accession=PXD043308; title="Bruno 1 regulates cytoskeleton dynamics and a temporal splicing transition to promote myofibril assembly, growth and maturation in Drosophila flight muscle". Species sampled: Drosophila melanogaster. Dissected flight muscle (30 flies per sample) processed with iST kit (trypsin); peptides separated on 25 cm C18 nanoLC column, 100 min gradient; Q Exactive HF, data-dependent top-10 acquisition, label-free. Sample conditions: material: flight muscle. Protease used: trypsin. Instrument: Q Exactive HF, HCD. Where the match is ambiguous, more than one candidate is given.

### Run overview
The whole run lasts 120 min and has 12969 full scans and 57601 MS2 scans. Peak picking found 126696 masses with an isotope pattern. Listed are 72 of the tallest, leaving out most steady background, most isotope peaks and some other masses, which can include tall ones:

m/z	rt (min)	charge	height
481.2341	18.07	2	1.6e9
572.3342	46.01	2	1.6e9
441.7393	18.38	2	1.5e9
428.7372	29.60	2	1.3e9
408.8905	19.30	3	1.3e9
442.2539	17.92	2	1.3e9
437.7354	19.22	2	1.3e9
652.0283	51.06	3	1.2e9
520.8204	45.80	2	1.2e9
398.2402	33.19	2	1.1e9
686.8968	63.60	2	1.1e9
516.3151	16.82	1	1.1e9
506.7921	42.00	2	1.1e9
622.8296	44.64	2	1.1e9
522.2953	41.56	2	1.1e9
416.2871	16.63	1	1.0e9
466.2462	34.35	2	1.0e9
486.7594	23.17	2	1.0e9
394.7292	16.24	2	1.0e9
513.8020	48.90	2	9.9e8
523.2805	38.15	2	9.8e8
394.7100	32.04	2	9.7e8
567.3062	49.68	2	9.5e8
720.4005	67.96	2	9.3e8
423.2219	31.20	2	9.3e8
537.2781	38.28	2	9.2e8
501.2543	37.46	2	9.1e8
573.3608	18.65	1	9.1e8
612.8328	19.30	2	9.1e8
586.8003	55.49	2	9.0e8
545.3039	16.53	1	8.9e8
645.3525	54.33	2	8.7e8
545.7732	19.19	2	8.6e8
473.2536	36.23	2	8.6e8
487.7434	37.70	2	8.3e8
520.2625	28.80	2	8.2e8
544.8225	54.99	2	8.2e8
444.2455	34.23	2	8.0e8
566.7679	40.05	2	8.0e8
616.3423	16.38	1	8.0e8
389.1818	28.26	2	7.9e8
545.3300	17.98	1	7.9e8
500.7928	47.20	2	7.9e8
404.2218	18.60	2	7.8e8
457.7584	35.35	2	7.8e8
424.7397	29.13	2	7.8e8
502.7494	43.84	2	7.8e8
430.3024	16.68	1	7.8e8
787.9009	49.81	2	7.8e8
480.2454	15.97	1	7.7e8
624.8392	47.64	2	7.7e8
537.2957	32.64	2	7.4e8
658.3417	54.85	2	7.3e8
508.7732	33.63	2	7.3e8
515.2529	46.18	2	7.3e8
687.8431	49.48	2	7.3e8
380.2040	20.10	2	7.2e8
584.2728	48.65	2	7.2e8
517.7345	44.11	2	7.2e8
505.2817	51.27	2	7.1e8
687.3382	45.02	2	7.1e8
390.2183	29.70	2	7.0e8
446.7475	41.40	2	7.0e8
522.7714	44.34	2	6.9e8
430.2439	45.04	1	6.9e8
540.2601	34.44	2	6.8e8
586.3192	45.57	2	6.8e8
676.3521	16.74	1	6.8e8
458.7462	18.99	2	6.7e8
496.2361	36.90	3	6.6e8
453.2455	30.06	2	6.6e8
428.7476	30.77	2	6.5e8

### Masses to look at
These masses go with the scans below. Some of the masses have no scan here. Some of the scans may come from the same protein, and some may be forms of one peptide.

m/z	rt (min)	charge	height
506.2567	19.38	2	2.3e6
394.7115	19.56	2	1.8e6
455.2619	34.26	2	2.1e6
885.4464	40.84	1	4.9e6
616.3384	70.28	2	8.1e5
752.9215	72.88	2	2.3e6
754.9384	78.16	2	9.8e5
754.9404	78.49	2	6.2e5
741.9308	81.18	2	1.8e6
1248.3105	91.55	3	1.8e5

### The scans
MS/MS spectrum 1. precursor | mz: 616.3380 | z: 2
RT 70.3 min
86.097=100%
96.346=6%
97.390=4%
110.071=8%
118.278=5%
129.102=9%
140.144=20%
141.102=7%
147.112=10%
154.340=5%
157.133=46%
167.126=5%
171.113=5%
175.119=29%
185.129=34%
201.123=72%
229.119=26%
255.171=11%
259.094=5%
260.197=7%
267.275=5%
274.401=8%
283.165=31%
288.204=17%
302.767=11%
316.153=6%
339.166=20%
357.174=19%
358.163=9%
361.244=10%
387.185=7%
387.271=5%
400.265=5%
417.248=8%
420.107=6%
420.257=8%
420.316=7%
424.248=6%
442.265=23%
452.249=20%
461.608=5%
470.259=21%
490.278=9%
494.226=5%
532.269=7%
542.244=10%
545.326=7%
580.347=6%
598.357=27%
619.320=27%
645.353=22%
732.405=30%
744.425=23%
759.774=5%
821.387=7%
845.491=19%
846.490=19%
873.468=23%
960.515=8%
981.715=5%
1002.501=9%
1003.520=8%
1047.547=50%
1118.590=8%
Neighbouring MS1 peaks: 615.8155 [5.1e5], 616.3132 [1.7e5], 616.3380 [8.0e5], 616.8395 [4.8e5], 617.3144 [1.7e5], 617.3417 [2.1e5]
Peptide: LSAVHAYETLK
Probability: 0.99
Protein: leucine--tRNA ligase (LeuRS, Q8MRF8)
Fragment assignments: 86.097 (imm(L/I)), 201.123 (b(2)), 361.244 (y(3)), 147.112 (y(1)), 129.102 (y(1)-H2O), 110.071 (imm(H)), 1118.590 (y(10)), 960.515 (y(8)), 260.197 (y(2))
Probable second peptide in the scan: DLEEVLDEIR, charge 2, m/z 615.81; its peaks: 175.119 (y(1)), 229.119 (b(2)), 288.204 (y(2)), 358.163 (b(3)), 417.248 (y(3)), 532.269 (y(4)), 645.353 (y(5)), 744.425 (y(6)), 873.468 (y(7))

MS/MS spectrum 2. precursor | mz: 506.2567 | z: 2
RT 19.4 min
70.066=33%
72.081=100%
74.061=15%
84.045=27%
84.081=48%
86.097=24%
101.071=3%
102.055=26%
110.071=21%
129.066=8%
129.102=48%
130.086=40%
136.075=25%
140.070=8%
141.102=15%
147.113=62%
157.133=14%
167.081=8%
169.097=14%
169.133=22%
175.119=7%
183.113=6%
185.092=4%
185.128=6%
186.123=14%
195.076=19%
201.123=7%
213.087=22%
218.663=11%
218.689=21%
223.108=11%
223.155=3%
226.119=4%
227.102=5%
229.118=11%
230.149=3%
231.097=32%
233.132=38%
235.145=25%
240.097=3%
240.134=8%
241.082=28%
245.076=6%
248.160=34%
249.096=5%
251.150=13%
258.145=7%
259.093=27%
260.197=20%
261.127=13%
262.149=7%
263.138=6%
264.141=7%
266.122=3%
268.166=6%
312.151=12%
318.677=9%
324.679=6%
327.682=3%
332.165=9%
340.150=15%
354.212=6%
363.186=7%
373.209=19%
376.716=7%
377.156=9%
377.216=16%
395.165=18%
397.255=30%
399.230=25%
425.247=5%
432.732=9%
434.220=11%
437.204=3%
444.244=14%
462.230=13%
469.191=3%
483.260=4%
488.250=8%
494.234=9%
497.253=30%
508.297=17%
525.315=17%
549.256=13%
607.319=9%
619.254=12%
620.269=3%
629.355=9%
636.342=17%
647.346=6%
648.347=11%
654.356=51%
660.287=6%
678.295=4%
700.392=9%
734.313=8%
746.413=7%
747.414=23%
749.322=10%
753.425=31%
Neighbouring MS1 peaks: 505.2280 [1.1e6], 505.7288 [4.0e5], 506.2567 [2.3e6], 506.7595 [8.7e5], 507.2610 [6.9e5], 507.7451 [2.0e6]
Peptide: EEVEQHIK
Probability: 0.99
Protein: Proteasome subunit alpha type-5 (Prosalpha5, Q95083)
Fragment assignments: 72.081 (imm(V)), 147.113 (y(1)), 654.356 (y(5)), 84.081 (imm(K-NH3)), 129.102 (y(1)-H2O), 130.086 (y(1)-NH3), 231.097 (a(2)), 753.425 (y(6)), 397.255 (y(3)), 497.253 (precursor-H2O^2), 241.082 (b(2)-H2O), 84.045 (imm(E-H2O)), 259.093 (b(2)), 102.055 (a(1)), 86.097 (imm(L/I)), 110.071 (imm(H)), 260.197 (y(2)), 395.165 (int(EQH)), 525.315 (y(4)), 636.342 (y(5)-H2O), 377.216 (y(6)^2), 340.150 (b(3)-H2O), 251.150 (int(HI)), 229.118 (int(EV)), 432.732 (y(7)-H2O^2), 318.677 (y(5)-H2O^2), 494.234 (int(VEQH)), 377.156 (int(EQH-H2O)), 734.313 (b(6)-H2O), 201.123 (int(EV-CO)), 223.155 (int(HI-CO)), 327.682 (y(5)^2), 469.191 (b(4)-H2O), 101.071 (imm(Q))

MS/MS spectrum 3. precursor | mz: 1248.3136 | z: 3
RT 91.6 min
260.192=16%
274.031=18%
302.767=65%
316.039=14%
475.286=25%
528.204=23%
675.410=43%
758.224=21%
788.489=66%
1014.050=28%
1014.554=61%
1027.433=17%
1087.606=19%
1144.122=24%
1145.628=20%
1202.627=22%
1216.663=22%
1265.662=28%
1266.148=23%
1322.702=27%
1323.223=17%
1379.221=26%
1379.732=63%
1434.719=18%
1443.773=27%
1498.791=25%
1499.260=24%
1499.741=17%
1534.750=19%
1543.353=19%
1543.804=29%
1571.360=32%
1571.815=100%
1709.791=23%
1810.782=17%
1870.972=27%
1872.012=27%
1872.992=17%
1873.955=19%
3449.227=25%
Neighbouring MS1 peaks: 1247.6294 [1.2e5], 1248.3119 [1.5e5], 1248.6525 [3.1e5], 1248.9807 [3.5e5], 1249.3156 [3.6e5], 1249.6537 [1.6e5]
Peptide: AIGSGSEGAQQNLQDLFRPDLTLDEAIDISLNTLK
Probability: 0.90
Protein: Proteasome subunit alpha type-5 (Prosalpha5, Q95083)
Fragment assignments: 788.489 (y(7)), 1379.732 (y(24)^2 iso1), 1014.554 (y(18)^2 iso1), 675.410 (y(6)), 1014.050 (y(18)^2), 1265.662 (y(22)^2), 1870.972 (y(17)), 1379.221 (y(24)^2), 1498.791 (y(26)-NH3^2), 475.286 (y(4)), 1144.122 (y(20)^2), 1216.663 (y(11)), 1087.606 (y(19)^2), 1534.750 (b(29)^2), 1434.719 (y(25)-NH3^2), 260.192 (y(2))

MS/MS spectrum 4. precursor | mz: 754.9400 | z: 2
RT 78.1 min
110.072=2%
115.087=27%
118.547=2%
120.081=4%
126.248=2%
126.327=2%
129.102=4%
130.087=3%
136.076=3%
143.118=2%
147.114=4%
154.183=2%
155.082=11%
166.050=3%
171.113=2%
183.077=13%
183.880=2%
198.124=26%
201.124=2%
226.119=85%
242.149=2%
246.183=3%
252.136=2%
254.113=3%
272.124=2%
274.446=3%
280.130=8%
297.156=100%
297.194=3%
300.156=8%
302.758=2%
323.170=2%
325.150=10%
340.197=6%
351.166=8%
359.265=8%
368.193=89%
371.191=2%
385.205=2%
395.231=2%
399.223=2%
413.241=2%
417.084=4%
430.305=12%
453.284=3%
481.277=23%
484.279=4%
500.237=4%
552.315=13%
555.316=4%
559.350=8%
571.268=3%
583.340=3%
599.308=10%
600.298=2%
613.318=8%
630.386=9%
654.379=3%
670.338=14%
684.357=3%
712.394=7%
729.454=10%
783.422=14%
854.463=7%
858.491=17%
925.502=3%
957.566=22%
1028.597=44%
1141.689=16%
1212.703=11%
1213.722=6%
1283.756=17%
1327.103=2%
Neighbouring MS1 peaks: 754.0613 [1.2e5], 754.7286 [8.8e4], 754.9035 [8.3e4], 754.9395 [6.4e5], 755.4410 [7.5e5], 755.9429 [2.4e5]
Peptide: (+26)-AQAAIAVEVAEALVK
Probability: 0.90
Protein: ATP synthase F(1) complex subunit delta, mitochondrial (ATPsyndelta, Q9W2X6)
Fragment assignments: 297.156 (b(3)), 368.193 (b(4)), 226.119 (b(2)), 1028.597 (y(10)), 198.124 (a(2)), 481.277 (b(5)), 957.566 (y(9)), 858.491 (y(8)), 1283.756 (y(13)), 1141.689 (y(11)), 552.315 (b(6)), 430.305 (y(4)), 1212.703 (y(12)), 729.454 (y(7)), 630.386 (y(6)), 351.166 (b(4)-NH3), 300.156 (int(AVE)), 359.265 (y(3)), 559.350 (y(5)), 280.130 (b(3)-NH3), 340.197 (a(4)), 129.102 (y(1)-H2O), 147.114 (y(1)), 453.284 (a(5)), 130.087 (y(1)-NH3), 246.183 (y(2)), 254.113 (int(AEA-H2O)), 371.191 (int(VAEA)), 413.241 (int(IAVE)), 399.223 (int(AVEV)), 272.124 (int(AEA)), 171.113 (int(AV)), 143.118 (int(AV-CO))

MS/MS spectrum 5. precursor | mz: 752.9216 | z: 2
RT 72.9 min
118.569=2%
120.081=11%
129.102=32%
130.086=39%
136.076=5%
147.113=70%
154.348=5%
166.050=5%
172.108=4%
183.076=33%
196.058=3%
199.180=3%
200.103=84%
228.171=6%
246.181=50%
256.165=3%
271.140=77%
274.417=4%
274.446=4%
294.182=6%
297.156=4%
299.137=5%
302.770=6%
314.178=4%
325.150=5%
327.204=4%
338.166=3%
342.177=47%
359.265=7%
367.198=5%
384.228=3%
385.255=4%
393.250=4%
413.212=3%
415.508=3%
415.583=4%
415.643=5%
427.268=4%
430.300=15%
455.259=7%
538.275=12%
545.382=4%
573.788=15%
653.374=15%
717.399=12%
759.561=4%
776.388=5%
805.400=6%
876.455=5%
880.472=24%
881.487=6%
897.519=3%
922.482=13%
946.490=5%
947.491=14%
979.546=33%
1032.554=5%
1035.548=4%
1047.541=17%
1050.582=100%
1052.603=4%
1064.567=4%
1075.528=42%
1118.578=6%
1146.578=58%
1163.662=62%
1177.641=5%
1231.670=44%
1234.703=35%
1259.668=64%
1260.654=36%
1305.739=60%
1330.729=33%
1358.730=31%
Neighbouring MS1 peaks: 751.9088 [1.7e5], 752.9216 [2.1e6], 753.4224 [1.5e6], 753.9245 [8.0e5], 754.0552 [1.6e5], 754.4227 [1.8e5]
Compared with scan 4, the neutral mass is about 4.04 Da lighter. Shared peaks include that scan's y(1), y(2), y(3) and y(4).
Peptide: AQAAIAVEVAEALVK + a sodium ion in place of a proton (+21.982 Da) (site open)
Probability: 0.90
Protein: ATP synthase F(1) complex subunit delta, mitochondrial (ATPsyndelta, Q9W2X6)
Fragment assignments: 1050.582 (y(10)), 200.103 (b(2)), 271.140 (b(3)), 147.113 (y(1)), 1259.668 (b(13)), 1163.662 (y(11)), 1305.739 (y(13)), 1146.578 (b(12)), 246.181 (y(2)), 342.177 (b(4)), 1231.670 (a(13)), 1075.528 (b(11)), 130.086 (y(1)-NH3), 1234.703 (y(12)), 979.546 (y(9)), 183.076 (b(2)-NH3), 1330.729 (a(14)), 129.102 (y(1)-H2O), 1358.730 (b(14)), 880.472 (y(8)), 1047.541 (a(11)), 653.374 (y(13)^2), 430.300 (y(4)), 717.399 (y(14)^2), 359.265 (y(3)), 455.259 (b(5)), 228.171 (y(2)-H2O), 1118.578 (a(12)), 946.490 (b(10)), 776.388 (b(8)), 325.150 (b(4)-NH3), 327.204 (int(AAIA)), 427.268 (a(5)), 172.108 (a(2)), 256.165 (int(AAI))

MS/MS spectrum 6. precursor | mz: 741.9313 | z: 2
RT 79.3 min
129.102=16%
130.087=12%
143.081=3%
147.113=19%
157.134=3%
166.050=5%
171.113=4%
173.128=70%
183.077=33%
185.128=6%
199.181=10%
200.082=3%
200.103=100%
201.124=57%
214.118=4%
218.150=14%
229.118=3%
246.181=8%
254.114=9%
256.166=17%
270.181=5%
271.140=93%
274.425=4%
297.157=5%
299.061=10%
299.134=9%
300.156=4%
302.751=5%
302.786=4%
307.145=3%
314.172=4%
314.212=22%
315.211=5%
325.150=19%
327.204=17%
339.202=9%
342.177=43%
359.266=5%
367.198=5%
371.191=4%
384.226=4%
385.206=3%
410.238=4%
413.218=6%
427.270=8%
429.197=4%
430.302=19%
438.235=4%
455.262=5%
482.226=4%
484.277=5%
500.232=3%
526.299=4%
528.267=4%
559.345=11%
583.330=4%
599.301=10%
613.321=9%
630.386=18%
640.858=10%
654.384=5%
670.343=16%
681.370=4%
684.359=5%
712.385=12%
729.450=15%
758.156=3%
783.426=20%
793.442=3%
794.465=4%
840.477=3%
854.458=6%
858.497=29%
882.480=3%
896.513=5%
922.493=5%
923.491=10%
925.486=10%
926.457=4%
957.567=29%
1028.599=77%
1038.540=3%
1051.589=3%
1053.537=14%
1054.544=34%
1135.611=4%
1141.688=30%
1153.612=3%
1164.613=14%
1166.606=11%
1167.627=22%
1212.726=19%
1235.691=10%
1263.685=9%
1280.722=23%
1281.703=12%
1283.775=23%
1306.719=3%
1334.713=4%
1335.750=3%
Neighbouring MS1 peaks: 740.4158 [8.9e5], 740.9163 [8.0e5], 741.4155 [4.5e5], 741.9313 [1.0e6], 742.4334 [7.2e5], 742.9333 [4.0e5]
Relative to scan 5, this peptide measures about 21.98 Da lighter. Shared peaks include scan 5's b(2), b(3), b(4), b(5), y(1), y(2), y(3) and y(4). Shifted by that mass: scan 5's y(8) to 858.497, y(9) to 957.567, y(10) to 1028.599, y(11) to 1141.688, y(12) to 1212.726.
Peptide: AQAAIAVEVAEALVK
Probability: 0.99
Protein: ATP synthase F(1) complex subunit delta, mitochondrial (ATPsyndelta, Q9W2X6)
Fragment assignments: 200.103 (b(2)), 271.140 (b(3)), 1028.599 (y(10)), 201.124 (int(VE-CO)), 342.177 (b(4)), 183.077 (b(2)-NH3), 1141.688 (y(11)), 957.567 (y(9)), 858.497 (y(8)), 1283.775 (y(13)), 430.302 (y(4)), 1212.726 (y(12)), 147.113 (y(1)), 325.150 (b(4)-NH3), 630.386 (y(6)), 256.166 (int(AAI)), 327.204 (int(AAIA)), 129.102 (y(1)-H2O), 729.450 (y(7)), 130.087 (y(1)-NH3), 559.345 (y(5)), 254.114 (b(3)-NH3), 246.181 (y(2)), 427.270 (a(5)), 185.128 (int(AI)), 455.262 (b(5)), 359.266 (y(3)), 384.226 (int(QAAI)), 300.156 (int(AVE)), 438.235 (b(5)-NH3), 171.113 (int(AV)), 314.172 (int(EAL)), 526.299 (b(6)), 429.197 (int(EVAE)), 371.191 (int(VAEA)), 840.477 (y(8)-H2O), 143.081 (int(AA)), 229.118 (int(VE)), 157.134 (int(AI-CO)), 385.206 (int(AEAL))

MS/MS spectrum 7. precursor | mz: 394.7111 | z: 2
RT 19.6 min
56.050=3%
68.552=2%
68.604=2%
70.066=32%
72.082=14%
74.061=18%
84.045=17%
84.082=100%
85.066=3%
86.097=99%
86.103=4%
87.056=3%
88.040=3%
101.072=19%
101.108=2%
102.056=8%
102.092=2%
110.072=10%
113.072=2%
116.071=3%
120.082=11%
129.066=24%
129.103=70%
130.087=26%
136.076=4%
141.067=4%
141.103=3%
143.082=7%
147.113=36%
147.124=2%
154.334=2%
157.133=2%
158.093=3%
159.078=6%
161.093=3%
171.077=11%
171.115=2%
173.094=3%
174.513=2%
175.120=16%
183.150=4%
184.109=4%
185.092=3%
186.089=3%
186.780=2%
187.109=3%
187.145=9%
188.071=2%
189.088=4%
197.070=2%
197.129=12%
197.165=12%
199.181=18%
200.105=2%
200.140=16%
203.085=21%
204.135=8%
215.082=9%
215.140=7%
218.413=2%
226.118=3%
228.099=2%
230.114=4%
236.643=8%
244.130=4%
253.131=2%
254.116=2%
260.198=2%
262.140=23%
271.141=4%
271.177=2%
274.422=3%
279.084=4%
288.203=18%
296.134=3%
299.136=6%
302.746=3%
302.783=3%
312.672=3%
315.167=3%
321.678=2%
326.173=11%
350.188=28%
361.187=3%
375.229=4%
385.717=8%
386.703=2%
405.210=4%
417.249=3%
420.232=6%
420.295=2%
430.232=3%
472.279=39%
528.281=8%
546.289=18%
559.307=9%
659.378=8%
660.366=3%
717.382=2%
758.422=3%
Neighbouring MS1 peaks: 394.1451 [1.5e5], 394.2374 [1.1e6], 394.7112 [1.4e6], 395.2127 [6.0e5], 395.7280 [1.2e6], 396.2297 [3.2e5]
Peptide: AGTSPLDK
Probability: 0.99
Protein: La-related protein 1 (larp, Q9VAW5)
Fragment assignments: 84.082 (imm(K-NH3)), 86.097 (imm(L/I)), 129.103 (y(1)-H2O), 472.279 (y(4)), 147.113 (y(1)), 70.066 (imm(P)), 350.188 (y(7)-H2O^2), 130.087 (y(1)-NH3), 129.066 (b(2)), 262.140 (y(2)), 101.072 (a(2)), 74.061 (imm(T)), 326.173 (int(PLD)), 559.307 (y(5)), 236.643 (y(4)^2), 299.136 (b(4)-H2O), 230.114 (b(3)), 375.229 (y(3)), 244.130 (y(2)-H2O), 88.040 (imm(D)), 660.366 (y(6)), 321.678 (y(6)-H2O^2), 101.108 (imm(K)), 717.382 (y(7))

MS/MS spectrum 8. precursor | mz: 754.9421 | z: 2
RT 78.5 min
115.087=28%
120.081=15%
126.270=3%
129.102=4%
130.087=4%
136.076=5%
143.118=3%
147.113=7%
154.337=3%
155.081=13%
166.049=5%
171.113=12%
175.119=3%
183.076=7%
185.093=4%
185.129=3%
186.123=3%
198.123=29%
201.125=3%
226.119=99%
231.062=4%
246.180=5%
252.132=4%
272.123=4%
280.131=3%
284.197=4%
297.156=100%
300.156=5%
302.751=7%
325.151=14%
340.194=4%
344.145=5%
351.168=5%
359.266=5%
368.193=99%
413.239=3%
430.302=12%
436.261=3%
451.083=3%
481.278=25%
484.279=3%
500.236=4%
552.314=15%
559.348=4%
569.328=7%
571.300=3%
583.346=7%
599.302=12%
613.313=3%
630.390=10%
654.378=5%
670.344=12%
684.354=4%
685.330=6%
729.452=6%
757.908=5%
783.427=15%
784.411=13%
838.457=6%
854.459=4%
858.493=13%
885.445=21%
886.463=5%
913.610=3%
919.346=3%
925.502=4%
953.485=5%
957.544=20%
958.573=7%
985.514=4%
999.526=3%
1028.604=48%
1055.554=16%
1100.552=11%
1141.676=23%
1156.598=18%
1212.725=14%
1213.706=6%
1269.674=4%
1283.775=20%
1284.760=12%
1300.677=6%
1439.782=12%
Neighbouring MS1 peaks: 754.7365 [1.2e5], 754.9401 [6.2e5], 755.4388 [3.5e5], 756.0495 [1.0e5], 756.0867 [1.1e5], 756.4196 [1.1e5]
The same precursor as scan 4 and at about the same time. Recurring here: scan 4's y(4), y(5), y(6), y(7), y(8), y(10), y(11) and y(12).
Peptide: (+26)-AQAAIAVEVAEALVK
Probability: 0.90
Protein: ATP synthase F(1) complex subunit delta, mitochondrial (ATPsyndelta, Q9W2X6)
Fragment assignments: 297.156 (b(3)), 368.193 (b(4)), 226.119 (b(2)), 1028.604 (y(10)), 198.123 (a(2)), 481.278 (b(5)), 1141.676 (y(11)), 552.314 (b(6)), 1212.725 (y(12)), 858.493 (y(8)), 430.302 (y(4)), 171.113 (int(AV)), 630.390 (y(6)), 147.113 (y(1)), 729.452 (y(7)), 300.156 (int(AVE)), 351.168 (b(4)-NH3), 246.180 (y(2)), 359.266 (y(3)), 559.348 (y(5)), 272.123 (int(AEA)), 129.102 (y(1)-H2O), 284.197 (int(IAV)), 130.087 (y(1)-NH3), 143.118 (int(AV-CO)), 280.131 (b(3)-NH3), 413.239 (int(IAVE)), 185.129 (int(AI))

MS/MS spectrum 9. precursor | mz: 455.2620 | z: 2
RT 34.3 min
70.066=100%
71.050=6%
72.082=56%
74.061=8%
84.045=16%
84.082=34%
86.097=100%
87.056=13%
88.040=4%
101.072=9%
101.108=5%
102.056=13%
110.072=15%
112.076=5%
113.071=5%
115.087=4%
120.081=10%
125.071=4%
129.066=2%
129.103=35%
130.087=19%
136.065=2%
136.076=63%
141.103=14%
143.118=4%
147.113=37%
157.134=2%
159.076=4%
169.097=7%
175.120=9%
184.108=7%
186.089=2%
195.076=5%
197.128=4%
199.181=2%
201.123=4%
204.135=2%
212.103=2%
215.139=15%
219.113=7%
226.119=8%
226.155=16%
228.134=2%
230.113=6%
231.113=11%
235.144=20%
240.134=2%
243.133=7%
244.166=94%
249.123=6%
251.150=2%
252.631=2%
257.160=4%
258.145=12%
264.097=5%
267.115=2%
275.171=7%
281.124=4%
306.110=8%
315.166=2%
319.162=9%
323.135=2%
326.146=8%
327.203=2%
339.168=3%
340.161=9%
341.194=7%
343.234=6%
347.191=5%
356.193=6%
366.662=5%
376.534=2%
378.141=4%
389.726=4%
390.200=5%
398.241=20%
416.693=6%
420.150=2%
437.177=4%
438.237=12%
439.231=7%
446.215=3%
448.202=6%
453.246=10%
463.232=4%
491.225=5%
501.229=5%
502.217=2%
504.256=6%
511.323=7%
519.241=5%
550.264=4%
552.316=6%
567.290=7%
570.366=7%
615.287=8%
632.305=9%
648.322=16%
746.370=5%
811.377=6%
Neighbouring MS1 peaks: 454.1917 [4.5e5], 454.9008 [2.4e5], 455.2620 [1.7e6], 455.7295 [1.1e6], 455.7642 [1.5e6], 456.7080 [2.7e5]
Peptide: NPQNLVPK
Probability: 0.99
Protein: La-related protein 1 (larp, Q9VAW5)
Fragment assignments: 70.066 (imm(P)), 86.097 (imm(L/I)), 244.166 (y(2)), 72.082 (imm(V)), 147.113 (y(1)), 129.103 (y(1)-H2O), 84.082 (imm(K-NH3)), 398.241 (y(7)^2), 130.087 (y(1)-NH3), 226.155 (y(2)-H2O), 84.045 (imm(Q-NH3)), 87.056 (a(1)), 453.246 (int(PQNL)), 340.161 (b(3)), 101.072 (imm(Q)), 226.119 (int(PQ)), 570.366 (y(5)), 567.290 (b(5)), 184.108 (a(2)), 343.234 (y(3)), 552.316 (int(PQNLV)), 356.193 (int(QNL)), 195.076 (b(2)-NH3), 101.108 (imm(K)), 389.726 (y(7)-NH3^2), 437.177 (b(4)-NH3), 197.128 (int(VP)), 550.264 (b(5)-NH3), 212.103 (b(2)), 327.203 (int(NLV)), 323.135 (b(3)-NH3), 228.134 (int(NL))

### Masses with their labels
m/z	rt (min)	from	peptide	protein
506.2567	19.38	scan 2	EEVEQHIK	Prosalpha5
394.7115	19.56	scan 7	AGTSPLDK	larp
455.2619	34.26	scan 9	NPQNLVPK	larp
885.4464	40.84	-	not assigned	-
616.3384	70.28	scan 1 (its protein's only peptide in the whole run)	LSAVHAYETLK	LeuRS (rests on one peptide)
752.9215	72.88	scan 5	AQAAIAVEVAEALVK, carrying a sodium ion in place of a proton (+21.982 Da) at an undetermined site	ATPsyndelta
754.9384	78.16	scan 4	(+26)-AQAAIAVEVAEALVK	ATPsyndelta
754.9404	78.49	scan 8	(+26)-AQAAIAVEVAEALVK	ATPsyndelta
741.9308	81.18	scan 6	AQAAIAVEVAEALVK	ATPsyndelta
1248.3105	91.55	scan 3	AIGSGSEGAQQNLQDLFRPDLTLDEAIDISLNTLK	Prosalpha5

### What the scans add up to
- Scans 2 and 3: 2 peptides of Proteasome subunit alpha type-5 (Prosalpha5, Q95083). These scans cover residues 171-205 and 234-241 of its 244 residues.
- Scans 7 and 9: 2 peptides of La-related protein 1 (larp, Q9VAW5). These scans cover residues 281-288 and 876-883 of its 1673 residues.